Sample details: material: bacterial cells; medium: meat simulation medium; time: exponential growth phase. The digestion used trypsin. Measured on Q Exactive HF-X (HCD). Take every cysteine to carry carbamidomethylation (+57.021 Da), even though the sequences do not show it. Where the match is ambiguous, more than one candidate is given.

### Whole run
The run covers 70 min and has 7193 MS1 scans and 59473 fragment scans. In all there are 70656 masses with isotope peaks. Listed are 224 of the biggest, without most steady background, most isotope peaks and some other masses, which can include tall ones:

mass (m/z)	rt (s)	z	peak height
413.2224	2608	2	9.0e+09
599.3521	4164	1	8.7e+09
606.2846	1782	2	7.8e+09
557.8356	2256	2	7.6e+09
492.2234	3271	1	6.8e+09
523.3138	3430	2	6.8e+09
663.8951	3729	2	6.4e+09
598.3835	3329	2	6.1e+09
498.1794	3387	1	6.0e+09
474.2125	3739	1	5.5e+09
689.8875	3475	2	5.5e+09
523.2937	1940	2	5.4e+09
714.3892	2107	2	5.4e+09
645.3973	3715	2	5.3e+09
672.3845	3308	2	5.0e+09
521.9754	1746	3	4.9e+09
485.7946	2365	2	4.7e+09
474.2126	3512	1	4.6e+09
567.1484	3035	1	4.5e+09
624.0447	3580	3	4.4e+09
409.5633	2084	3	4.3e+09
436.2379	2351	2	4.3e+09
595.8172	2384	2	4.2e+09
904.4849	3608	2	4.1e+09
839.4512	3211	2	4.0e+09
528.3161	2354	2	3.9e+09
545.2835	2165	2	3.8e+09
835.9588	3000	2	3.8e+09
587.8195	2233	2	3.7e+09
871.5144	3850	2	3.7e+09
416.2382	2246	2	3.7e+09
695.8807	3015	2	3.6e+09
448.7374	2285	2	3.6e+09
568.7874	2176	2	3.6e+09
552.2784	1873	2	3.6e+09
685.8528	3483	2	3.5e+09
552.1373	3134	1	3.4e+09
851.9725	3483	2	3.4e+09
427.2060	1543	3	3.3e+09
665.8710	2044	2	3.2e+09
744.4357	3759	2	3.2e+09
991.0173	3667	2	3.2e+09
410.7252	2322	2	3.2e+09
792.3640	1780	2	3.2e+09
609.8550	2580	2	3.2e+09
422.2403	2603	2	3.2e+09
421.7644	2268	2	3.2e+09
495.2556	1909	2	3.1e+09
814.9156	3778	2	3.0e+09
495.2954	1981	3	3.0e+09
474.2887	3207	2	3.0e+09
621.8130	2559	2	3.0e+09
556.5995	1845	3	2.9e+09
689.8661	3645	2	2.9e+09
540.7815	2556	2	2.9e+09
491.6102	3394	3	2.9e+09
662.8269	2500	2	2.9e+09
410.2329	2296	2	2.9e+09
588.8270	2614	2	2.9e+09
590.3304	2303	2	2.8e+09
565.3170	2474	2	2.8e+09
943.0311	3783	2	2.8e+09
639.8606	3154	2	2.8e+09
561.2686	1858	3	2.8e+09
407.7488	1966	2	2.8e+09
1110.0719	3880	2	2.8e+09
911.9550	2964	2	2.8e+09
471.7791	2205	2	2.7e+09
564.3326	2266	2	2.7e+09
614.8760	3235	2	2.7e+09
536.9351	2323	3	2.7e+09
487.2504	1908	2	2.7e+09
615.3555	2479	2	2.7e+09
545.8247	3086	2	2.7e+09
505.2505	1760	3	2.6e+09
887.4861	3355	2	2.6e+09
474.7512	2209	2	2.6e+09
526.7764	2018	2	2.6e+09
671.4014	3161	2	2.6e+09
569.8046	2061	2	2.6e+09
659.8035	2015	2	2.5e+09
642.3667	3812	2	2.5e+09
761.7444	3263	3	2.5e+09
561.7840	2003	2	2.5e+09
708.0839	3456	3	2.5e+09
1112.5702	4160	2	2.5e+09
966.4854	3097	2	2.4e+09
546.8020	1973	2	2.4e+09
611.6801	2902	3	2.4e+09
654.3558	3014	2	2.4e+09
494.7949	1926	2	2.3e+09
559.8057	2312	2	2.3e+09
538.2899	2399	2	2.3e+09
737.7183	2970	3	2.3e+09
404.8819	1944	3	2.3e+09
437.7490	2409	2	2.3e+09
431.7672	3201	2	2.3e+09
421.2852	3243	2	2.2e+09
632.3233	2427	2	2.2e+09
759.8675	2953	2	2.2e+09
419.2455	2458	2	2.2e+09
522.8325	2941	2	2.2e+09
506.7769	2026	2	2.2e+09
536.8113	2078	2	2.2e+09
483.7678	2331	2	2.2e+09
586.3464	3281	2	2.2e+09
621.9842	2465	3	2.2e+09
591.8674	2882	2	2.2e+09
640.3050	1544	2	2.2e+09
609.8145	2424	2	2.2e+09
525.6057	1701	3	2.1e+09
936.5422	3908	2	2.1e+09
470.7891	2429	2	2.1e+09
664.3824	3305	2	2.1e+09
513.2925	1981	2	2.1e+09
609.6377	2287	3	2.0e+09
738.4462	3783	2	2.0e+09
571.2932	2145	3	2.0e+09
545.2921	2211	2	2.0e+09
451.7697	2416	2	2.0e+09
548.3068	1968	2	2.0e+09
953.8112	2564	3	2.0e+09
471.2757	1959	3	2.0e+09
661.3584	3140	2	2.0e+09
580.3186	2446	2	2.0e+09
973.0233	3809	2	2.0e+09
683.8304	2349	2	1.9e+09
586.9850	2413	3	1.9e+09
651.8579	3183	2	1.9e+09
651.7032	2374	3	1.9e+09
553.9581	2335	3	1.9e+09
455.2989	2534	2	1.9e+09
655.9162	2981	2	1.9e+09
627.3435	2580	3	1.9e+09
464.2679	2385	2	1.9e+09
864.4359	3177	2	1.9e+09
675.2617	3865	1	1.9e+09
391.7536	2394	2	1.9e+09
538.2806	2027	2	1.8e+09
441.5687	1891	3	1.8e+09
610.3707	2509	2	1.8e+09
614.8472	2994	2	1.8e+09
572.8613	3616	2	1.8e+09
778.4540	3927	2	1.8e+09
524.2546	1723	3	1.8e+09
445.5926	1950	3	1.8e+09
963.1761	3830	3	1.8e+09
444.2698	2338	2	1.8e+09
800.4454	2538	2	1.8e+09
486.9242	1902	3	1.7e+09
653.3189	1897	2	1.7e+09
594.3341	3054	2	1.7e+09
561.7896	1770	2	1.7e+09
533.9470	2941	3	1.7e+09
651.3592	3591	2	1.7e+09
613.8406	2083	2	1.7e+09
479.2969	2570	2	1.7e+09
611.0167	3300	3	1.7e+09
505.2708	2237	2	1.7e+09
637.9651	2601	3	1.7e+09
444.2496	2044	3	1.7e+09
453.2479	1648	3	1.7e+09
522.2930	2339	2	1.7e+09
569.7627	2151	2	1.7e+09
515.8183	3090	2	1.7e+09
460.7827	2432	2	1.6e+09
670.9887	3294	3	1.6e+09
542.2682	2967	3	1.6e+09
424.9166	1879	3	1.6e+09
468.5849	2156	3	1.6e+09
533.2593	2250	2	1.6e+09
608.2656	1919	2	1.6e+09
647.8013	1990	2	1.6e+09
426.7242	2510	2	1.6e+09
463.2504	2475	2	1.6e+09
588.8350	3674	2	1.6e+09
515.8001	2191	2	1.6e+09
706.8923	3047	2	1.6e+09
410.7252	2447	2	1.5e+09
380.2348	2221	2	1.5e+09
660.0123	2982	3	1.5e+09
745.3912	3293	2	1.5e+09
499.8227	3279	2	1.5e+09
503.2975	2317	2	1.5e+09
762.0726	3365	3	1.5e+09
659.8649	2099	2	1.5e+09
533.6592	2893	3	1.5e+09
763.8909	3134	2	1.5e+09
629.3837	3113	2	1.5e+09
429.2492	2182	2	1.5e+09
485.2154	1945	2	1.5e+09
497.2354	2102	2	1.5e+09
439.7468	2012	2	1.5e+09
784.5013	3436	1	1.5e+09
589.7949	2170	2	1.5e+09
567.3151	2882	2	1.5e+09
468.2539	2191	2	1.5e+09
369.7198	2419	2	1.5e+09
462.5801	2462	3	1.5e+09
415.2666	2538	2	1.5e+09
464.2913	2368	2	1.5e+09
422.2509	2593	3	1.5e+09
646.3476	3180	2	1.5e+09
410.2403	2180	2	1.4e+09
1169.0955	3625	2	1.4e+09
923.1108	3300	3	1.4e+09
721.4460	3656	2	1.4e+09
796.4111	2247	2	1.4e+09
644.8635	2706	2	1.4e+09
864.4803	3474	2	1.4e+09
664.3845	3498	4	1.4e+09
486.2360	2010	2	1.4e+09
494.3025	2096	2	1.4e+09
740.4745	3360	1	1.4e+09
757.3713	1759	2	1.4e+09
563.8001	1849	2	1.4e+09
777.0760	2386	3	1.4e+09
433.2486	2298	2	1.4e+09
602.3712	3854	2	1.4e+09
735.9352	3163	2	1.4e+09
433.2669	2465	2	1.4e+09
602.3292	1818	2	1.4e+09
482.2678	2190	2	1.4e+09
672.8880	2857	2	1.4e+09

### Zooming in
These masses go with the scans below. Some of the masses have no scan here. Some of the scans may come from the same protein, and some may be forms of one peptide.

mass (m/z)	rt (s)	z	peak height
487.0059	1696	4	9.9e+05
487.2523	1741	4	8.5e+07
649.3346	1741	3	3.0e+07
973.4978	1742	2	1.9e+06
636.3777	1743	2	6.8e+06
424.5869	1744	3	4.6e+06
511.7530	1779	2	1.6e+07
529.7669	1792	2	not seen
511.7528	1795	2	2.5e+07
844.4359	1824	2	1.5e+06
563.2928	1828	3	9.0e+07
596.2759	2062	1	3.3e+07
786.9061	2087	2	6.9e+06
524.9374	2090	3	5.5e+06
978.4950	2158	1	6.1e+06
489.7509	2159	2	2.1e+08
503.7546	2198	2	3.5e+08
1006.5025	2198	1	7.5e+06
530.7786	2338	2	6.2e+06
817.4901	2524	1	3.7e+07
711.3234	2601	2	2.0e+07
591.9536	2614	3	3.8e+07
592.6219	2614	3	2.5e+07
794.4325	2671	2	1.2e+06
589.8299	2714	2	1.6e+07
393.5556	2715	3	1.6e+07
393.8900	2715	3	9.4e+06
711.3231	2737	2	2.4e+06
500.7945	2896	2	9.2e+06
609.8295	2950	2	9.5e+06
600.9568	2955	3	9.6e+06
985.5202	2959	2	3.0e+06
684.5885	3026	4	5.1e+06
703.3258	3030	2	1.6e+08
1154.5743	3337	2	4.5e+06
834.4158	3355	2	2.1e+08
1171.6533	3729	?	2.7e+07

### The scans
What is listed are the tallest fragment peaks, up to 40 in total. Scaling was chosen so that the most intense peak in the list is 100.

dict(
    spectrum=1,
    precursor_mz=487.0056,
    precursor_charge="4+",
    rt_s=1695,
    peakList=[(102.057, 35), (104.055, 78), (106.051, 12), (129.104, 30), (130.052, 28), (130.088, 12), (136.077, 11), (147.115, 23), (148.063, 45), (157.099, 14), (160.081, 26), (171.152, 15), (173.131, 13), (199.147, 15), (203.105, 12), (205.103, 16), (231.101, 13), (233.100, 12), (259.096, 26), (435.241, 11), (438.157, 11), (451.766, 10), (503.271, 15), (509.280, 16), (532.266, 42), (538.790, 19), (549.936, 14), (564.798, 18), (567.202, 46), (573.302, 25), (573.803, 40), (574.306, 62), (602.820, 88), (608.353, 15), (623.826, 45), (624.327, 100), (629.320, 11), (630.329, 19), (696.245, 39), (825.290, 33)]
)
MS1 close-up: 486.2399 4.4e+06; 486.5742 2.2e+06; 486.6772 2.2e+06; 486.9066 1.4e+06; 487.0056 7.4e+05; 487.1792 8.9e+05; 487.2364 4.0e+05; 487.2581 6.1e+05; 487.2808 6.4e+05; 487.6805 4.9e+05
Proposed sequence: unknown

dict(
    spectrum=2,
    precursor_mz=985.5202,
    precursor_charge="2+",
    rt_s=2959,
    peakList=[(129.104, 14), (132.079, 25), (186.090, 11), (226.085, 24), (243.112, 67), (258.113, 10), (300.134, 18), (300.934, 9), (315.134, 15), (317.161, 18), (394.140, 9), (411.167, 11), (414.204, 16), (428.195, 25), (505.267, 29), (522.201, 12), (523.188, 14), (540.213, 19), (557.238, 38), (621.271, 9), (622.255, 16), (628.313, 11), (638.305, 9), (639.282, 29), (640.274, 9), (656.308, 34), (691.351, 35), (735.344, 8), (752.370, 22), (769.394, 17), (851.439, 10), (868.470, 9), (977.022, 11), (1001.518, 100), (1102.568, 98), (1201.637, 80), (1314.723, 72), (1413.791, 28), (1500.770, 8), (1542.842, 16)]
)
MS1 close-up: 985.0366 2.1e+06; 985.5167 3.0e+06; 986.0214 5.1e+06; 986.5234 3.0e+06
Proposed sequence: NQGQEVIVTPNVWTQEK - 0.99
Assigned peaks:
129.104 y1-H2O
186.090 internal-QG
226.085 b2-NH3
243.112 b2
258.113 internal-QE
300.134 b3
315.134 internal-GQE
411.167 b4-NH3
414.204 internal-GQEV
428.195 b4
505.267 y4
540.213 b5-NH3
557.238 b5
628.313 a6
639.282 b6-NH3
656.308 b6
691.351 y5
752.370 b7-NH3
769.394 b7
851.439 b8-NH3
868.470 b8
1001.518 y8
1102.568 y9
1201.637 y10
1314.723 y11
1413.791 y12
1542.842 y13

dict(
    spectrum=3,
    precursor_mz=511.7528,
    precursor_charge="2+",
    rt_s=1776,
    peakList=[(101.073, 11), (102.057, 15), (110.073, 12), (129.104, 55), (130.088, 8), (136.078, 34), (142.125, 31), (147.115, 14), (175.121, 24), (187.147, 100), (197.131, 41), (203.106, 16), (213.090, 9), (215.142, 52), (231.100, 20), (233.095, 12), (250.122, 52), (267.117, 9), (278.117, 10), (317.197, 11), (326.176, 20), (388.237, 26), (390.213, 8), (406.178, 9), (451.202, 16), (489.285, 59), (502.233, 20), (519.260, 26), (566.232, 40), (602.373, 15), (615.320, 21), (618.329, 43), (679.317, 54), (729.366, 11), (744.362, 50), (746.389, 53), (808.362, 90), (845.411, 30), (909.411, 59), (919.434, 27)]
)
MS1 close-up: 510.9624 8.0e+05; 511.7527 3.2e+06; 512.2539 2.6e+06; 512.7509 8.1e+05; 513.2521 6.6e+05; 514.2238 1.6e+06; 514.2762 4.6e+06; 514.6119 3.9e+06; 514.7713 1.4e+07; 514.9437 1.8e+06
Proposed sequence: ITEIDM[Oxidation]ER - 0.99
Assigned peaks:
102.057 immonium E
175.121 y1
187.147 a2
197.131 b2-H2O
203.106 internal-TE-CO
213.090 internal-TE-H2O
215.142 b2
231.100 internal-TE
326.176 b3-H2O
451.202 y3
502.233 y4-CH4SO
566.232 y4
615.320 y5-CH4SO
679.317 y5
744.362 y6-CH4SO
808.362 y6
845.411 y7-CH4SO
909.411 y7

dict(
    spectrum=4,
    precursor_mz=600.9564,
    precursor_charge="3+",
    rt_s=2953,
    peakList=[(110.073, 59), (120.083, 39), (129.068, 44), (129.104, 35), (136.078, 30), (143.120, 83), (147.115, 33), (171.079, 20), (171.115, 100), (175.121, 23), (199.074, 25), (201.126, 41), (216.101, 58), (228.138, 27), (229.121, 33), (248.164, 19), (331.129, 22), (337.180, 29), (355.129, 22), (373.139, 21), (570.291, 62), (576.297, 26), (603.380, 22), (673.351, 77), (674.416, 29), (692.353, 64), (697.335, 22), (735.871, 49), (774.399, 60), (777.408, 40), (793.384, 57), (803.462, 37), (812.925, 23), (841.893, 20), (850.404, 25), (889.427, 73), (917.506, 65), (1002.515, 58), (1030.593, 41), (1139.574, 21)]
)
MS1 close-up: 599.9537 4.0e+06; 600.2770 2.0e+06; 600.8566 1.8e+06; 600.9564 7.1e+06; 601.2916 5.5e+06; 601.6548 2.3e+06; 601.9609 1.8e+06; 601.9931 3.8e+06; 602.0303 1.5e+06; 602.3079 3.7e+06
Proposed sequence: TNDSPFHLDTPTNWR - 0.99
Assigned peaks:
110.073 immonium H
120.083 immonium F
175.121 y1
199.074 b2-NH3
201.126 internal-LD-CO
216.101 b2
229.121 internal-LD
331.129 b3
337.180 y5++
570.291 y9++
576.297 y4
673.351 y5
692.353 y11++
735.871 y12++
774.399 y6
793.384 y13++
841.893 y14-NH3++
850.404 y14++
889.427 y7
1002.515 y8
1139.574 y9
Further peaks fit a co-eluting peptide: VALNEALEITK, 2+, precursor 600.85. Ions: y1 147.115, b2 171.115, y2 248.164, y5 603.380, y6 674.416, y7 803.462, y8 917.506, y9 1030.593

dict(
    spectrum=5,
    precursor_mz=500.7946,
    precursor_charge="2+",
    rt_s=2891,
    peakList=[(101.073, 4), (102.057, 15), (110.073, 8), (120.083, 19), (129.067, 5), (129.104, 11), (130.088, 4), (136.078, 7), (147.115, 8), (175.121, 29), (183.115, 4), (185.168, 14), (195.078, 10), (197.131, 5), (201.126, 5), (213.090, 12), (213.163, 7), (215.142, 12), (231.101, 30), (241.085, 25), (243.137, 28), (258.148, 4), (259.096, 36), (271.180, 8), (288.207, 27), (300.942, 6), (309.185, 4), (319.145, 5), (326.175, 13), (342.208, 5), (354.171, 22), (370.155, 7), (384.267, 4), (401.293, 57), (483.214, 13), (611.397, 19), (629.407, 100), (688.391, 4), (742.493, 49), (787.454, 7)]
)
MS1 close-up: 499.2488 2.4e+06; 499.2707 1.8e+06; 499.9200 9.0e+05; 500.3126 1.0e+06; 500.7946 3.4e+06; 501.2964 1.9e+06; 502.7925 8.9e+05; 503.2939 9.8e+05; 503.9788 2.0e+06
Proposed sequence: EEIEVILR - 0.85
Assigned peaks:
102.057 a1
175.121 y1
185.168 internal-VI-CO
213.163 internal-VI
215.142 internal-EI-CO
231.101 a2
241.085 b2-H2O
243.137 internal-EI
259.096 b2
271.180 y2-NH3
288.207 y2
342.208 internal-IEV
354.171 b3-H2O
384.267 y3-NH3
401.293 y3
483.214 b4-H2O
611.397 y5-H2O
629.407 y5
742.493 y6

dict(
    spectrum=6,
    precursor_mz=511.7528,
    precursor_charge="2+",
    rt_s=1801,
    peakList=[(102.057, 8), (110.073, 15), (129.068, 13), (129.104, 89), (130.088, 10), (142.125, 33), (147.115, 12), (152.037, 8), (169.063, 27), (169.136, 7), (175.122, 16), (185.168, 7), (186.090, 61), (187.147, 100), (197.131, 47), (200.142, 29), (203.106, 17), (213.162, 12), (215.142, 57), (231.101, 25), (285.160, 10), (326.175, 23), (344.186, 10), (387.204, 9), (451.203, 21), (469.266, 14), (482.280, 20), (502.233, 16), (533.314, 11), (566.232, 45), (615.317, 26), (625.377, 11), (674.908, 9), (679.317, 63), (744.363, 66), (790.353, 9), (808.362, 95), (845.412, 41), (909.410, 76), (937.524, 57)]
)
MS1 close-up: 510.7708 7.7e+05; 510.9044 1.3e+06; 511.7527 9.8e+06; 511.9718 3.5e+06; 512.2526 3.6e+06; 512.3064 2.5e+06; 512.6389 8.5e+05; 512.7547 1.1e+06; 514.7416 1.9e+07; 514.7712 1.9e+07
Same precursor as scan 3 and at about the same time. Recurring here: scan 3's b2, y1, y3, y4, y5, y6 and y7.
Proposed sequence: ITEIDM[Oxidation]ER - 0.99
Assigned peaks:
102.057 immonium E
175.122 y1
187.147 a2
197.131 b2-H2O
203.106 internal-TE-CO
215.142 b2
231.101 internal-TE
326.175 b3-H2O
344.186 b3
387.204 y3-CH4SO
451.203 y3
502.233 y4-CH4SO
566.232 y4
615.317 y5-CH4SO
679.317 y5
744.363 y6-CH4SO
790.353 y6-H2O
808.362 y6
845.412 y7-CH4SO
909.410 y7

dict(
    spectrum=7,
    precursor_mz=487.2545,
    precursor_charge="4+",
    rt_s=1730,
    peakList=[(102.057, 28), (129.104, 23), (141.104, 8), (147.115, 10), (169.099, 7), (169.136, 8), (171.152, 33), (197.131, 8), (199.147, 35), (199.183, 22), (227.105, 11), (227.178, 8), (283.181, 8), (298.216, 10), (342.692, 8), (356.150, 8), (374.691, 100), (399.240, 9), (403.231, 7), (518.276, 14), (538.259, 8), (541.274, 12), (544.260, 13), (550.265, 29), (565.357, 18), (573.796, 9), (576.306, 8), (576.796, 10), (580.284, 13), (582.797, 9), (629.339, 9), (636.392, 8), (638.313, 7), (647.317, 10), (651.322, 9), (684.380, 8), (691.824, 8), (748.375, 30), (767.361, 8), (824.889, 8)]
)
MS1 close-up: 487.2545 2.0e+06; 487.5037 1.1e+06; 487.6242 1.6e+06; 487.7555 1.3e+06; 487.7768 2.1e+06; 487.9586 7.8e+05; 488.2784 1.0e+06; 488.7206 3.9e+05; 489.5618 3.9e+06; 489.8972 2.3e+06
Proposed sequence: VVVPEEEETETKN[Deamidated]GKEK - 0.90
Assigned peaks:
102.057 immonium E
129.104 y1-H2O
147.115 y1
171.152 a2
199.147 b2
298.216 b3
356.150 internal-PEE
403.231 y7++
518.276 y9++
550.265 y14+++
573.796 y10-H2O++
576.306 y5
582.797 y10++
638.313 y11-H2O++
647.317 y11++
767.361 y13-H2O++
824.889 y14++

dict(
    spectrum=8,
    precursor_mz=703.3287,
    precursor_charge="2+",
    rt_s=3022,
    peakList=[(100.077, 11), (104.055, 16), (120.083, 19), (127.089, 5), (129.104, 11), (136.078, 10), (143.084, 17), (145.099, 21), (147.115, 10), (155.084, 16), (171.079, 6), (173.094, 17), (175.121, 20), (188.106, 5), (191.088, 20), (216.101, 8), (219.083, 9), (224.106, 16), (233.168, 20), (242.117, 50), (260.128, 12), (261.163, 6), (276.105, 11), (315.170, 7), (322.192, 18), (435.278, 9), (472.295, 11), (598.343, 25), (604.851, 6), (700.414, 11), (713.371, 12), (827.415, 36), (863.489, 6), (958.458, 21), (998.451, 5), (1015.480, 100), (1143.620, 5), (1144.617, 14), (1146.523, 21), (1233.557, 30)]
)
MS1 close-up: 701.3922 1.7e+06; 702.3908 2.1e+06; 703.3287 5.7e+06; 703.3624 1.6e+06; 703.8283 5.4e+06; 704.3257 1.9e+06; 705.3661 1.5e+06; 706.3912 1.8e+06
Proposed sequence: ATSMGMNDYIFR - 0.99
Assigned peaks:
104.055 immonium M
120.083 immonium F
136.078 immonium Y
145.099 a2
155.084 b2-H2O
173.094 b2
175.121 y1
191.088 internal-SM-CO
219.083 internal-SM
233.168 internal-IF-CO
242.117 b3-H2O
260.128 b3
261.163 internal-IF
276.105 internal-SMG
322.192 y2
435.278 y3
598.343 y4
713.371 y5
827.415 y6
958.458 y7
998.451 y8-NH3
1015.480 y8
1146.523 y9
1233.557 y10

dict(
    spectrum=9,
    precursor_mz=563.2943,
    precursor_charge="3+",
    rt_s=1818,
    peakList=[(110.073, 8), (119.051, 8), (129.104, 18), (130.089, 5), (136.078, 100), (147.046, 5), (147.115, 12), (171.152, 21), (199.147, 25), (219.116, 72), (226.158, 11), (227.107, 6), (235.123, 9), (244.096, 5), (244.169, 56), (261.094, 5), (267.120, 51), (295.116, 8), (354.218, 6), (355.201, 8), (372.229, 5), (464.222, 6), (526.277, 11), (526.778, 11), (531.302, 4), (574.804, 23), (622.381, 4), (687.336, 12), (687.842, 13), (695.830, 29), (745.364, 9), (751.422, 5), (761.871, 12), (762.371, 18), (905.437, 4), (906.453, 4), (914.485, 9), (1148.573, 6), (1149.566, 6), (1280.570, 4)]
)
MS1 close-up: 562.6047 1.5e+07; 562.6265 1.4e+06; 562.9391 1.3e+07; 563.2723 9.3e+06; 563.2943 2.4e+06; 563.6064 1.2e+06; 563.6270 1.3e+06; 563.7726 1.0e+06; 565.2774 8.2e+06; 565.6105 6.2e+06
Relative to scan 7, the neutral mass is about 258.13 Da lighter. The peaks in common include scan 7's b2 and y1. Moved by the same mass, divided by the ion's charge: scan 7's y14++ to 695.830 (y12++ here), y14+++ to 464.222 (y12+++ here).
Proposed sequence: VVVPEEEETETKNGK - 0.90
Assigned peaks:
129.104 y1-H2O
130.089 y1-NH3
147.115 y1
171.152 a2
199.147 b2
464.222 y12+++
695.830 y12++
745.364 y13++
762.371 b14-H2O++

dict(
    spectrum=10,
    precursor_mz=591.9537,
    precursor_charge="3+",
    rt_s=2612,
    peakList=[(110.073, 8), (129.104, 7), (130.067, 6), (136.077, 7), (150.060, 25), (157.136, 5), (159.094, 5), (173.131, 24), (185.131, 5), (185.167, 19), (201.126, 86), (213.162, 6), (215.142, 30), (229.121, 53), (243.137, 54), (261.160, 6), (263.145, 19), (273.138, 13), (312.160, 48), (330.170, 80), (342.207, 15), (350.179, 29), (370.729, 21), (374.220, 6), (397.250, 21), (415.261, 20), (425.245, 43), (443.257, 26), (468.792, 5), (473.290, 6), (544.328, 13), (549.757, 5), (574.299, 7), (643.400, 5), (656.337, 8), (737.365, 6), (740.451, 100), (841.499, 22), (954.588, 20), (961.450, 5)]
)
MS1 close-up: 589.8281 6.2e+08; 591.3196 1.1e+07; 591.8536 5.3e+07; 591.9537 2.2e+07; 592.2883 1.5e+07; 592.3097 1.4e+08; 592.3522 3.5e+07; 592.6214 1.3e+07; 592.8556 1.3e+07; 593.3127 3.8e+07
Proposed sequence: NWYVLHTYSGYENK - 0.60
Assigned peaks:
110.073 immonium H
136.077 immonium Y
159.094 immonium W
261.160 y2
273.138 a2
549.757 y9++
737.365 y12++

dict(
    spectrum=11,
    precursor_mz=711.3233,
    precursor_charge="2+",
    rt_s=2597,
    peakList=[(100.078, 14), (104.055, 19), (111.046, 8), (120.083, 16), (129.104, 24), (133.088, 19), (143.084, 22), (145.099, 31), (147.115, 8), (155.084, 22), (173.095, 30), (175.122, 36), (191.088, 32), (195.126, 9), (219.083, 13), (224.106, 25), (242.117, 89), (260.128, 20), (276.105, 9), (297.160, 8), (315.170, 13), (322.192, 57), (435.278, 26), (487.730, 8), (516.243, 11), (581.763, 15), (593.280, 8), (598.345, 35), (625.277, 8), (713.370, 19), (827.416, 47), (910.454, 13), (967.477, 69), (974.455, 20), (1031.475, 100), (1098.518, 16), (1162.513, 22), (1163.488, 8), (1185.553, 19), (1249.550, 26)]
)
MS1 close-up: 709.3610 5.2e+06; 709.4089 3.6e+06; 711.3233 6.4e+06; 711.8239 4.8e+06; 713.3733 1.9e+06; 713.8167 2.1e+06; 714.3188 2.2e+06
Against scan 8, the neutral mass is about 15.99 Da heavier. Shared peaks include that scan's b2, b3, y1, y2, y3, y4, y5 and y6. Moved by the same mass: that scan's y7 to 974.455, y8 to 1031.475, y9 to 1162.513, y10 to 1249.550.
Proposed sequence: ATSMGM[Oxidation]NDYIFR - 0.99
Assigned peaks:
104.055 immonium M
120.083 immonium F
145.099 a2
155.084 b2-H2O
173.095 b2
175.122 y1
191.088 internal-SM-CO
219.083 internal-SM
242.117 b3-H2O
260.128 b3
276.105 internal-SMG
322.192 y2
435.278 y3
487.730 y7++
516.243 y8++
581.763 y9++
593.280 y10-CH4SO++
598.345 y4
625.277 y10++
713.370 y5
827.416 y6
910.454 y7-CH4SO
967.477 y8-CH4SO
974.455 y7
1031.475 y8
1098.518 y9-CH4SO
1162.513 y9
1185.553 y10-CH4SO
1249.550 y10

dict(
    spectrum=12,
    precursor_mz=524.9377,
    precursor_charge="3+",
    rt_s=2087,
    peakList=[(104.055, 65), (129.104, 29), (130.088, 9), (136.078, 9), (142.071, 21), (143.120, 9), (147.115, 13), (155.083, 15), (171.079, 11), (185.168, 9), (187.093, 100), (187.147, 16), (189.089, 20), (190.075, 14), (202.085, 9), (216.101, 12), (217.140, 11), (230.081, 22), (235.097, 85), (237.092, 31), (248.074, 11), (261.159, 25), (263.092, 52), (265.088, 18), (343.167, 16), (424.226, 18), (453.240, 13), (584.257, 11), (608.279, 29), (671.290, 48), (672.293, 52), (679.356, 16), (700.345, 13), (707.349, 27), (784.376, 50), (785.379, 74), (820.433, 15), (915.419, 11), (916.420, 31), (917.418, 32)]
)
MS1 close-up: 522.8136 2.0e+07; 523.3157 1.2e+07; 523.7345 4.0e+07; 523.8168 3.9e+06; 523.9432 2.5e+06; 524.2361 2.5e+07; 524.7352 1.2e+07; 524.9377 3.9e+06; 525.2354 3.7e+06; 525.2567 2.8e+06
Proposed sequence: NTPGVTGFVGSHGAGSK - 0.40
Assigned peaks:
130.088 y1-NH3
147.115 y1
216.101 b2
679.356 y15++
700.345 y8

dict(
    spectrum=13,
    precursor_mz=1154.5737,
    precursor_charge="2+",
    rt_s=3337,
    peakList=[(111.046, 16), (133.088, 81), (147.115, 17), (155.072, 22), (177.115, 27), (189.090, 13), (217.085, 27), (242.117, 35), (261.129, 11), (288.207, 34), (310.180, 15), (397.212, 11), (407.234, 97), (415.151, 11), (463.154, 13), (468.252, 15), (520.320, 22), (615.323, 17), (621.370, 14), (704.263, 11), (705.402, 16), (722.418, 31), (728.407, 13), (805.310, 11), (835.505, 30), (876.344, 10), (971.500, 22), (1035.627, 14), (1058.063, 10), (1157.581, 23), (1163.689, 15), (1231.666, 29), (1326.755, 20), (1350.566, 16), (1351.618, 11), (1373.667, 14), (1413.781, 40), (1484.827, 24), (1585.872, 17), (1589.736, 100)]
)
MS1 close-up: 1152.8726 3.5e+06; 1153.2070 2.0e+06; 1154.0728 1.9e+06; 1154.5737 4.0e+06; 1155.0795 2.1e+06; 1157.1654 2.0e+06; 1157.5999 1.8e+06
Proposed sequence: GTTMDDTTASYQTVLTTLPYK picked at isotope +1 - 0.99
Assigned peaks:
147.115 y1
189.090 internal-DT-CO
217.085 internal-DT
242.117 b3-H2O
261.129 internal-PY
310.180 y2
407.234 y3
463.154 internal-TMDD
520.320 y4
621.370 y5
704.263 b7-H2O
722.418 y6
805.310 b8-H2O
835.505 y7
1035.627 y9
1163.689 y10
1326.755 y11
1413.781 y12
1484.827 y13
1585.872 y14

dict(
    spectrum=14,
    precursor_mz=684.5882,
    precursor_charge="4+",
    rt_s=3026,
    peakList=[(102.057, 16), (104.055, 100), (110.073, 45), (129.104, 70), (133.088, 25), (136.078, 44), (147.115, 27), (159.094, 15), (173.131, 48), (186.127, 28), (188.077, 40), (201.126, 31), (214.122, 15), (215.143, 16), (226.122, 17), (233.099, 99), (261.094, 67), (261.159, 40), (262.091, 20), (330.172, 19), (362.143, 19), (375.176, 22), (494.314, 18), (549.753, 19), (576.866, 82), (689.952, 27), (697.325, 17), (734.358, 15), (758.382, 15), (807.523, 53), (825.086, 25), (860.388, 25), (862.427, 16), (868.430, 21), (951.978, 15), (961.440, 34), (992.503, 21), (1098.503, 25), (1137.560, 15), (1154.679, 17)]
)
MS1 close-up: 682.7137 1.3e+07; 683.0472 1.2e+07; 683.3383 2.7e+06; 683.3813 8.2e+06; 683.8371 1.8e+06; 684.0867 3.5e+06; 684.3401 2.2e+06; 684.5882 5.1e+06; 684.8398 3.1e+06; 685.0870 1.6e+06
Proposed sequence: METVELEKNWYVLHTYSGYENK picked at isotope +2 - 0.80; alternatively METVELEKN[Deamidated]WYVLHTYSGYENK picked at isotope +1 - 0.10
Assigned peaks (first sequence):
102.057 immonium E
104.055 immonium M
110.073 immonium H
129.104 y1-H2O
136.078 immonium Y
147.115 y1
159.094 immonium W
173.131 internal-TV-CO
201.126 internal-TV
233.099 a2
261.094 b2
261.159 y2
330.172 internal-ETV
362.143 b3
549.753 y9++
697.325 y6
758.382 y18+++
825.086 y20+++
860.388 y7
961.440 y8
1098.503 y9

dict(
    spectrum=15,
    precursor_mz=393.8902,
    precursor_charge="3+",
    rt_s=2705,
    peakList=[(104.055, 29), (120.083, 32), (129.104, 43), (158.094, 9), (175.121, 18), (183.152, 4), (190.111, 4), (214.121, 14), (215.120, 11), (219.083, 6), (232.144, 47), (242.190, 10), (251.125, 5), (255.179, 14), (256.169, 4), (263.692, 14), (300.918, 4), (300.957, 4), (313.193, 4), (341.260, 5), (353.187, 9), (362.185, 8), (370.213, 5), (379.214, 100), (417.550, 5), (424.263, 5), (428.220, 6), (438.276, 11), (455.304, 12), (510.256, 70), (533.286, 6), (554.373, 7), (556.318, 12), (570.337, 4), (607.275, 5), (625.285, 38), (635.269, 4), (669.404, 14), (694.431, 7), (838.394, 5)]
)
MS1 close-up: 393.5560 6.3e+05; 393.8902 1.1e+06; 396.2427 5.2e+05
Proposed sequence: LKVNVDMFGR picked at isotope +1 - 0.99
Assigned peaks:
104.055 immonium M
120.083 immonium F
158.094 y1-NH3
175.121 y1
190.111 y3++
214.121 internal-VN
215.120 y2-NH3
232.144 y2
242.190 b2
313.193 internal-VNV
341.260 b3
362.185 y3-NH3
379.214 y3
428.220 internal-VNVD
438.276 b4-NH3
455.304 b4
510.256 y4
533.286 y9++
554.373 b5
607.275 y5-H2O
625.285 y5
669.404 b6
838.394 y7

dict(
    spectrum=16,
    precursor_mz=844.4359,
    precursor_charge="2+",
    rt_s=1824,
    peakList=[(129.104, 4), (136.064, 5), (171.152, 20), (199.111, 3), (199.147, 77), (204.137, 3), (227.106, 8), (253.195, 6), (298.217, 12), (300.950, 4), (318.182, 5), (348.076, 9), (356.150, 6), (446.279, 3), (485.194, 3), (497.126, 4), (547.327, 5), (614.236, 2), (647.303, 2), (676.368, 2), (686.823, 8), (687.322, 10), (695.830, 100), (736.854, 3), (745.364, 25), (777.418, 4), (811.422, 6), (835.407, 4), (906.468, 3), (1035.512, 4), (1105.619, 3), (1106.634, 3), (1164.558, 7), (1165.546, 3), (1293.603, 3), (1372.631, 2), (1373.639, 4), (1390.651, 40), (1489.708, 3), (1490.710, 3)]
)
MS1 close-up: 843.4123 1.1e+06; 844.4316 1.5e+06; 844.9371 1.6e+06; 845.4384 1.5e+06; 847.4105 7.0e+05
The same neutral mass as scan 9, in a different charge state and at about the same time. Shared peaks include that scan's b2, y12++ and y13++.
Proposed sequence: VVVPEEEETETKNGK - 0.99
Assigned peaks:
129.104 y1-H2O
171.152 a2
199.111 internal-PE-CO
199.147 b2
204.137 y2
227.106 internal-PE
298.217 b3
318.182 y3
356.150 internal-PEE
446.279 y4
485.194 internal-PEEE
547.327 y5
614.236 internal-PEEEE
647.303 y11++
676.368 y6
686.823 y12-H2O++
687.322 y12-NH3++
695.830 y12++
736.854 y13-NH3++
745.364 y13++
777.418 y7
906.468 y8
1035.512 y9
1164.558 y10
1293.603 y11
1372.631 y12-H2O
1373.639 y12-H2O isotope
1390.651 y12

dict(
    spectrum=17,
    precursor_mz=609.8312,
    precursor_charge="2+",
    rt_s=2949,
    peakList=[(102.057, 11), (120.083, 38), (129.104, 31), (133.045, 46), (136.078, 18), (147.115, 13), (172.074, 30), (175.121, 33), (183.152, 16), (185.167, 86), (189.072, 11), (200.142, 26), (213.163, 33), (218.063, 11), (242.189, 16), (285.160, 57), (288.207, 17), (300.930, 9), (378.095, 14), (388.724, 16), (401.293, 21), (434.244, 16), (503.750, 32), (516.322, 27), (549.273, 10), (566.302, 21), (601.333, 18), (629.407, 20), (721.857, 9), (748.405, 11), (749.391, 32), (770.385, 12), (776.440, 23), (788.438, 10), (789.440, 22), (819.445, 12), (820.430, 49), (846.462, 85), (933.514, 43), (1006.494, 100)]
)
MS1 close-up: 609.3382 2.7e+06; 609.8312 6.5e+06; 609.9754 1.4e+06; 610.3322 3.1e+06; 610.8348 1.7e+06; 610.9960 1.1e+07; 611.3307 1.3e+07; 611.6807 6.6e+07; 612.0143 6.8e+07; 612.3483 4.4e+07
Proposed sequence: VLCGCIDIIR - 0.99
Assigned peaks:
133.045 immonium C(cam)
175.121 y1
185.167 a2
213.163 b2
218.063 internal-CG
288.207 y2
378.095 internal-CGC
401.293 y3
503.750 y8++
516.322 y4
629.407 y5
789.440 y6
846.462 y7
1006.494 y8

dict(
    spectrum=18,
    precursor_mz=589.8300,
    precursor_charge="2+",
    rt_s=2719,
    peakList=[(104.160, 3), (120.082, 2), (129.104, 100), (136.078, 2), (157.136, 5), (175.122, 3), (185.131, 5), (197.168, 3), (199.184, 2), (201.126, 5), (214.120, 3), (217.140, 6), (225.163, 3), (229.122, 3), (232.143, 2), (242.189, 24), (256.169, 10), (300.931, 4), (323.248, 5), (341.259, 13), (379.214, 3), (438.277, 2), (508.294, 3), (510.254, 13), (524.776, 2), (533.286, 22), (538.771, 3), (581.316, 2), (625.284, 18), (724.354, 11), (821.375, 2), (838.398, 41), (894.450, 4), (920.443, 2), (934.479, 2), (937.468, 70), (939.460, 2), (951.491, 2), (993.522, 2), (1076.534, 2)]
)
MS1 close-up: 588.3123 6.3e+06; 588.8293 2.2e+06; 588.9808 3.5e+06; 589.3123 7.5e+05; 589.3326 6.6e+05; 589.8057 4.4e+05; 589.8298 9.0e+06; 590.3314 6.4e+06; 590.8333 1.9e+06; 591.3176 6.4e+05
Proposed sequence: LKVNVDMFGR - 0.99
Assigned peaks:
120.082 immonium F
175.122 y1
214.120 internal-VN
225.163 b2-NH3
232.143 y2
242.189 b2
323.248 b3-H2O
341.259 b3
379.214 y3
438.277 b4-NH3
510.254 y4
524.776 y9-NH3++
533.286 y9++
581.316 precursor-NH3++
625.284 y5
724.354 y6
821.375 y7-NH3
838.398 y7
920.443 y8-NH3
937.468 y8

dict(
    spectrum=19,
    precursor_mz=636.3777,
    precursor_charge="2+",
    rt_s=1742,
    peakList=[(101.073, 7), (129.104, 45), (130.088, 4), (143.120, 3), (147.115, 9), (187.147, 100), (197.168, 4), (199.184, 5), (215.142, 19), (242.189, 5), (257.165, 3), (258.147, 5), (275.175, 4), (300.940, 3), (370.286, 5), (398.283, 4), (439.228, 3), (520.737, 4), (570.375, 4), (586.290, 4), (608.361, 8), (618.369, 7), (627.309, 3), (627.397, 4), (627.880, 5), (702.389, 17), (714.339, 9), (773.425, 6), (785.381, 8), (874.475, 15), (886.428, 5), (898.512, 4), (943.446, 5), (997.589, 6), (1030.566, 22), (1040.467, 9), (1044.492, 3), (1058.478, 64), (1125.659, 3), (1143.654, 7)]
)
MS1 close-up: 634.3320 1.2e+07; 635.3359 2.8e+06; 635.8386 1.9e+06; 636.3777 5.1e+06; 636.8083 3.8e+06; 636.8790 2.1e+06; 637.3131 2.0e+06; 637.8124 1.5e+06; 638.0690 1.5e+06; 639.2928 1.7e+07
Proposed sequence: KIGVTAPSSGVQK - 0.99
Assigned peaks:
101.073 immonium Q
129.104 y1-H2O
130.088 y1-NH3
147.115 y1
242.189 b2
257.165 y2-H2O
258.147 y2-NH3
275.175 y2
370.286 a4
398.283 b4
570.375 b6
702.389 y7
773.425 y8
874.475 y9
898.512 b10
997.589 b11
1030.566 y11
1143.654 y12

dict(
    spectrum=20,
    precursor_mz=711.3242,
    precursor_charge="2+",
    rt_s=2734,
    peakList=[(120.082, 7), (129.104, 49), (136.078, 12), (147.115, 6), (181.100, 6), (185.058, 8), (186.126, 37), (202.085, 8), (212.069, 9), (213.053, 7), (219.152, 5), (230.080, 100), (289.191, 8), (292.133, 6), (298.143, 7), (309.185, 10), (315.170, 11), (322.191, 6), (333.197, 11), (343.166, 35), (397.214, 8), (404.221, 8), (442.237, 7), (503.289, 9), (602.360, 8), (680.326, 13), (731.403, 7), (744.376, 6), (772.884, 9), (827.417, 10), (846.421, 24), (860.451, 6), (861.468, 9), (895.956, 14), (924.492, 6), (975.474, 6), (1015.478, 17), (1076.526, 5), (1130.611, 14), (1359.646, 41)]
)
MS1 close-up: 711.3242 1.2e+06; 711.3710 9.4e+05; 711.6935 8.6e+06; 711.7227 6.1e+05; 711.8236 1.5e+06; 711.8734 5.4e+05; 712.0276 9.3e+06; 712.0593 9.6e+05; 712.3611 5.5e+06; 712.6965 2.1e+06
Against scan 8, the neutral mass is about 15.99 Da heavier. Shared peaks include scan 8's y2, y6 and y8.
Proposed sequence: ATSM[Oxidation]GMNDYIFR - 0.90
Assigned peaks:
120.082 immonium F
136.078 immonium Y
322.191 y2
827.417 y6
1015.478 y8

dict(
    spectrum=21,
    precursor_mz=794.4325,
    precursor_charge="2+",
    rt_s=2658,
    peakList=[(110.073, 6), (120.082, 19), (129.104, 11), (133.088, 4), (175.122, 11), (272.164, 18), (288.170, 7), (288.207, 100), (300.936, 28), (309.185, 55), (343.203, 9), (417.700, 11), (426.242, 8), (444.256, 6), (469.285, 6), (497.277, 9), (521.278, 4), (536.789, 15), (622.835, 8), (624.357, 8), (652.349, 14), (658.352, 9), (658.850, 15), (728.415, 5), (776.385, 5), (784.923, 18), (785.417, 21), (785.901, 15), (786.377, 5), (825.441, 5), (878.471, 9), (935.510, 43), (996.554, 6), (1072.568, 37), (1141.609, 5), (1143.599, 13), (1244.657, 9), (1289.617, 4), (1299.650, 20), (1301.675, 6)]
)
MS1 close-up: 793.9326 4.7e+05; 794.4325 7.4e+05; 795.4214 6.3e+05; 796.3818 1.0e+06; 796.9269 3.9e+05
Proposed sequence: TGIATAHGTNFIDLR picked at isotope +1 - 0.99
Assigned peaks:
110.073 immonium H
120.082 immonium F
175.122 y1
272.164 b3
288.207 y2
343.203 b4
426.242 b5-H2O
444.256 b5
497.277 b6-H2O
536.789 y9++
622.835 y11++
624.357 a7
652.349 b7
658.352 y12++
658.850 y12++ isotope
784.923 precursor-H2O++
785.417 precursor-NH3++
935.510 y8
1072.568 y9
1143.599 y10
1244.657 y11
1299.650 b13

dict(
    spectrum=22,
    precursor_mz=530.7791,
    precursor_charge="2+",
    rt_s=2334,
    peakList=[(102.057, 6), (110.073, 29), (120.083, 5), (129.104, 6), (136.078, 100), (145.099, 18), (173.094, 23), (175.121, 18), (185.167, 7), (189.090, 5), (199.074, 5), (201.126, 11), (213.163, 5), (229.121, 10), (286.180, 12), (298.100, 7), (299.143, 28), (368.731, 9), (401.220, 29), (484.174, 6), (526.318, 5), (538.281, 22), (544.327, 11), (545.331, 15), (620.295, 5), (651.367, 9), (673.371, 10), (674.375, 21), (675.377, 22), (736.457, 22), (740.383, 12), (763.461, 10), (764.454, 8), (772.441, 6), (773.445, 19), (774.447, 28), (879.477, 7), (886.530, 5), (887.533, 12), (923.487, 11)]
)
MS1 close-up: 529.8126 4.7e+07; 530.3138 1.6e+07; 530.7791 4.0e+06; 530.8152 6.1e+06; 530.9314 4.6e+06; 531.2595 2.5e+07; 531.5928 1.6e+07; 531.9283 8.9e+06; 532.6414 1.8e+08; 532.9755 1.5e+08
Proposed sequence: HCTGILFGR - 0.90
Assigned peaks:
110.073 immonium H
120.083 immonium F
175.121 y1
298.100 b2
763.461 y7
923.487 y8

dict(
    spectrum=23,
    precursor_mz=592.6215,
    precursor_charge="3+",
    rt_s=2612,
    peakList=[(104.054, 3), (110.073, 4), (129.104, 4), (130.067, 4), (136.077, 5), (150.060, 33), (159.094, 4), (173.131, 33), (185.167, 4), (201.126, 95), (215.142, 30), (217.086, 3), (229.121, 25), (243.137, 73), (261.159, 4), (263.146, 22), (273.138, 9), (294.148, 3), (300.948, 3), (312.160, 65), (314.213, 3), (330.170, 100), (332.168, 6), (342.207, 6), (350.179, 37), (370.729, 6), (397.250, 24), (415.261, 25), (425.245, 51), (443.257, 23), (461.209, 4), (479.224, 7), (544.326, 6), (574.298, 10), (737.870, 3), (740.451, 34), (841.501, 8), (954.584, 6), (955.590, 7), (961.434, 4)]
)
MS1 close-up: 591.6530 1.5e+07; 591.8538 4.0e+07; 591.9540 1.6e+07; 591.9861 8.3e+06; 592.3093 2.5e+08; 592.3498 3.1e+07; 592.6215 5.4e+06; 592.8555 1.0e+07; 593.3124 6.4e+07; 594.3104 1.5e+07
Proposed sequence: none found

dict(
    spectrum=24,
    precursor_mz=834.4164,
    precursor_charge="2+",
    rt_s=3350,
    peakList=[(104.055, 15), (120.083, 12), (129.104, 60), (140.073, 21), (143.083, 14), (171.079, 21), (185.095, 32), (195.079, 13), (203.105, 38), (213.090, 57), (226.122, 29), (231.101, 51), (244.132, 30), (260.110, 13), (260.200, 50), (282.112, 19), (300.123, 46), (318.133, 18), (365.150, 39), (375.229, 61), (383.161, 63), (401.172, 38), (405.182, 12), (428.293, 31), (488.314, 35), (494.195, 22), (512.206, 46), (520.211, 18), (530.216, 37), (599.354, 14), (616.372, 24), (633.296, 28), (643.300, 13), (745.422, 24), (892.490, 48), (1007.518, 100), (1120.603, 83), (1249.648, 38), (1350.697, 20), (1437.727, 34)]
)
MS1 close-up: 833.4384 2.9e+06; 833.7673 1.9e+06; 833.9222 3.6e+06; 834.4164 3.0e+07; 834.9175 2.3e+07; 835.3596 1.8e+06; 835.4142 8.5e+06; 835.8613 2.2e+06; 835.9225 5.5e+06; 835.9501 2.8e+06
Proposed sequence: ETSTELDFEQIDKL - 0.99
Assigned peaks:
120.083 immonium F
203.105 a2
213.090 b2-H2O
231.101 b2
244.132 internal-DK
260.200 y2
300.123 b3-H2O
318.133 b3
375.229 y3
401.172 b4-H2O
405.182 internal-FEQ
488.314 y4
520.211 internal-DFEQ
530.216 b5-H2O
599.354 y5-NH3
616.372 y5
643.300 b6-H2O
745.422 y6
892.490 y7
1007.518 y8
1120.603 y9
1249.648 y10
1350.697 y11
1437.727 y12

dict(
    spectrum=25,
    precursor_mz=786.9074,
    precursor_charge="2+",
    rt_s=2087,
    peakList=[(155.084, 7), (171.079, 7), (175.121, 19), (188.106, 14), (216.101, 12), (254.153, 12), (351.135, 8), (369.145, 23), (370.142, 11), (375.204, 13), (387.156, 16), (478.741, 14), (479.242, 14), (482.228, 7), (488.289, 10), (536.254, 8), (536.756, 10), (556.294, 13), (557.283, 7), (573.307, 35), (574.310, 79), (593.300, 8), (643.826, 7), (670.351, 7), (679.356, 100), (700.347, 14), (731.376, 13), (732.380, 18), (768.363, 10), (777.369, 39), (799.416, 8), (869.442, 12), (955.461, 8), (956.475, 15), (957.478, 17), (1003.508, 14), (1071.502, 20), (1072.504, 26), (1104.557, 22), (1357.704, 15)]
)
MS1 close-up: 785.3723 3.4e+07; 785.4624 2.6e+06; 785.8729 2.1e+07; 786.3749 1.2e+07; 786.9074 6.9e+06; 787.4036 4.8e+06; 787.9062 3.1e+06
Proposed sequence: NTPGVTGFVGSHGAGSK - 0.90
Assigned peaks:
188.106 a2
216.101 b2
254.153 internal-PGV
556.294 y6
670.351 y15-H2O++
679.356 y15++
700.347 y8
799.416 y9
1003.508 y11
1104.557 y12
1357.704 y15

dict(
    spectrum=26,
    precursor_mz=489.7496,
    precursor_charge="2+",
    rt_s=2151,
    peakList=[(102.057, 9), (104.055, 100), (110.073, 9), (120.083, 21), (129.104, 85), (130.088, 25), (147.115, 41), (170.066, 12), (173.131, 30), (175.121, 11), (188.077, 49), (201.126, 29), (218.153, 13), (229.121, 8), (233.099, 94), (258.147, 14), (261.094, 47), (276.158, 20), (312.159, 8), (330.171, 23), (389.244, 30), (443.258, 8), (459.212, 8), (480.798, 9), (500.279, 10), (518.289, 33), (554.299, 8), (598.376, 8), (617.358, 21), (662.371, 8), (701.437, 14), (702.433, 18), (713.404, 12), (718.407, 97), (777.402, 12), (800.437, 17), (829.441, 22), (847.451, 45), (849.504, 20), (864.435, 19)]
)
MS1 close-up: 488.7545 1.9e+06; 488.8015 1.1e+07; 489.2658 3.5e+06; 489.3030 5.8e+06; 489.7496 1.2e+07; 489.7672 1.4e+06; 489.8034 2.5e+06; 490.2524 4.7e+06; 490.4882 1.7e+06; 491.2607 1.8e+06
Proposed sequence: METVELEK - 0.99
Assigned peaks:
102.057 immonium E
104.055 immonium M
129.104 y1-H2O
130.088 y1-NH3
147.115 y1
173.131 internal-TV-CO
201.126 internal-TV
229.121 internal-VE
233.099 a2
258.147 y2-H2O
261.094 b2
276.158 y2
312.159 internal-ETV-H2O
330.171 internal-ETV
389.244 y3
443.258 internal-TVEL
459.212 internal-ETVE
500.279 y4-H2O
518.289 y4
617.358 y5
718.407 y6
829.441 y7-H2O
847.451 y7

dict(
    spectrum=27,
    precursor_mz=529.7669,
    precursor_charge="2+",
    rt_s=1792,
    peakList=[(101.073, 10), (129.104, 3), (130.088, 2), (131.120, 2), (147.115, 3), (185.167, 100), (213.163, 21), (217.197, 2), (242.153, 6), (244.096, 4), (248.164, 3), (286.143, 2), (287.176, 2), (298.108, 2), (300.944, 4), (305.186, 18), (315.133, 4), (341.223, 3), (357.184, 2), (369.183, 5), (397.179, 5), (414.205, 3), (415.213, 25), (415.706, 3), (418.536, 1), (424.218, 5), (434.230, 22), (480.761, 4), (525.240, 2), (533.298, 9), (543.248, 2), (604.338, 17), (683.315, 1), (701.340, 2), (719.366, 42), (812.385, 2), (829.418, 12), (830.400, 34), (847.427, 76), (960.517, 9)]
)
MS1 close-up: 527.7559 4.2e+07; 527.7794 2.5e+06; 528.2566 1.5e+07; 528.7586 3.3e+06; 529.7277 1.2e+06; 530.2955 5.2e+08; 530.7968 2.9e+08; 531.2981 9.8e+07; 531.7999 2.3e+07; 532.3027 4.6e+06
Proposed sequence: [Gln->pyro-Glu]-QDLWEAVSK - 0.30
Assigned peaks:
130.088 y1-NH3
147.115 y1
533.298 y5
719.366 y6

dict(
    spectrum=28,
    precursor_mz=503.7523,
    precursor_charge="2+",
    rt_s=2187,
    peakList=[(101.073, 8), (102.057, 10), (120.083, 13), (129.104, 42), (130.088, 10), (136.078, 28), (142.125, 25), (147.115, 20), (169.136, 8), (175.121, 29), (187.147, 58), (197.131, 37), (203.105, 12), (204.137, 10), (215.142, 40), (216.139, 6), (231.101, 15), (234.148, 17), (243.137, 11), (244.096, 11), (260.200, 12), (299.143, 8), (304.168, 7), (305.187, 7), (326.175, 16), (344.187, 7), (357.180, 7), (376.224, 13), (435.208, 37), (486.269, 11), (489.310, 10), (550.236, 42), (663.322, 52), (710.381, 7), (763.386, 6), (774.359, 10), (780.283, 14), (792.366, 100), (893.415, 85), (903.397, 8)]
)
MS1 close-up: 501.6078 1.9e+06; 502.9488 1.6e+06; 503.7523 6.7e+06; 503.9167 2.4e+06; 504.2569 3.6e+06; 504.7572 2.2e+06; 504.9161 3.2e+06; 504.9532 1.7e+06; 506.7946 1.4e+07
Against scan 3, the neutral mass is about 16.00 Da lighter. The peaks in common include that scan's b2 and y1. Shifted by that mass: scan 3's y3 to 435.208, y4 to 550.236, y5 to 663.322, y6 to 792.366, y7 to 893.415.
Proposed sequence: ITEIDMER - 0.99
Assigned peaks:
102.057 immonium E
175.121 y1
187.147 a2
197.131 b2-H2O
203.105 internal-TE-CO
215.142 b2
231.101 internal-TE
243.137 internal-EI
304.168 y2
326.175 b3-H2O
344.187 b3
435.208 y3
550.236 y4
663.322 y5
774.359 y6-H2O
792.366 y6
893.415 y7

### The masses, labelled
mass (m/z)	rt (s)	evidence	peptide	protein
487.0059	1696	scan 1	unknown	-
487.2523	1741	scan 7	VVVPEEEETETKN[Deamidated]GKEK	nusG
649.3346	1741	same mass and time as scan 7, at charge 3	VVVPEEEETETKN[Deamidated]GKEK	nusG
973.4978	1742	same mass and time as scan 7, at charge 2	VVVPEEEETETKN[Deamidated]GKEK	nusG
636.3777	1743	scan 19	KIGVTAPSSGVQK	LD-carboxypeptidase (A0A7Z8CY06)
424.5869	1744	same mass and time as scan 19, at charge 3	KIGVTAPSSGVQK	LD-carboxypeptidase (A0A7Z8CY06)
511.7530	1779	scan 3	ITEIDM[Oxidation]ER	nusG
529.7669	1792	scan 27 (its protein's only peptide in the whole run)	[Gln->pyro-Glu]-QDLWEAVSK (only a guess)	Transcriptional regulator, TetR family (A0ABM9VAX0), if the peptide is right (rests on one peptide)
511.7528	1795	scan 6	ITEIDM[Oxidation]ER	nusG
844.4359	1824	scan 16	VVVPEEEETETKNGK	nusG
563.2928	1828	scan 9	VVVPEEEETETKNGK	nusG
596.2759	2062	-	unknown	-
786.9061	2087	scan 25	NTPGVTGFVGSHGAGSK	nusG
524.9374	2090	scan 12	NTPGVTGFVGSHGAGSK (only a guess)	nusG, if the peptide is right
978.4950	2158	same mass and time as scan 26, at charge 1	METVELEK	nusG
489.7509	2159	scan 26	METVELEK	nusG
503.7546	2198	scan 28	ITEIDMER	nusG
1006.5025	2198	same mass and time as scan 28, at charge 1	ITEIDMER	nusG
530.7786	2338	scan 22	HCTGILFGR	LD-carboxypeptidase (A0A7Z8CY06)
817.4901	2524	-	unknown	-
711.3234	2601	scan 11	ATSMGM[Oxidation]NDYIFR	nusG
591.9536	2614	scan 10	NWYVLHTYSGYENK (uncertain)	nusG, if the peptide is right
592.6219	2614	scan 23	unknown	-
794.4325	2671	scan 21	TGIATAHGTNFIDLR picked at isotope +1	LD-carboxypeptidase (A0A7Z8CY06)
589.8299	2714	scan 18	LKVNVDMFGR	nusG
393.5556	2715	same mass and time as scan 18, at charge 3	LKVNVDMFGR	nusG
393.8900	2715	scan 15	LKVNVDMFGR picked at isotope +1	nusG
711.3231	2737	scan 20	ATSM[Oxidation]GMNDYIFR	nusG
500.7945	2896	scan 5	EEIEVILR	nusG
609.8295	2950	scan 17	VLCGCIDIIR	LD-carboxypeptidase (A0A7Z8CY06)
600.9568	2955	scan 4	TNDSPFHLDTPTNWR	LD-carboxypeptidase (A0A7Z8CY06)
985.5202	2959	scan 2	NQGQEVIVTPNVWTQEK	LD-carboxypeptidase (A0A7Z8CY06)
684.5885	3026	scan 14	METVELEKNWYVLHTYSGYENK picked at isotope +2 (uncertain)	nusG
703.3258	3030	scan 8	ATSMGMNDYIFR	nusG
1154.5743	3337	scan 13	GTTMDDTTASYQTVLTTLPYK picked at isotope +1	LD-carboxypeptidase (A0A7Z8CY06)
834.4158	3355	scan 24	ETSTELDFEQIDKL	nusG
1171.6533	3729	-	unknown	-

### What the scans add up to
- Scans 2, 4, 13, 17, 19, 21 and 22: 7 peptides of LD-carboxypeptidase (CKN69_09585, A0A7Z8CY06). These scans cover residues 12-24, 39-55, 123-158, 177-191, 206-215 and 267-275 of its 339 residues.
- Scans 3, 5, 6, 7, 8, 9, 11, 14, 15, 16, 18, 20, 24, 25, 26 and 28: 10 peptides of Transcription termination/antitermination protein NusG (nusG, A0A2R7ZTQ0). These scans cover residues 1-22, 31-59, 86-102, 109-116, 149-156 and 159-182 of its 182 residues. Scans 10 and 12 may belong here too.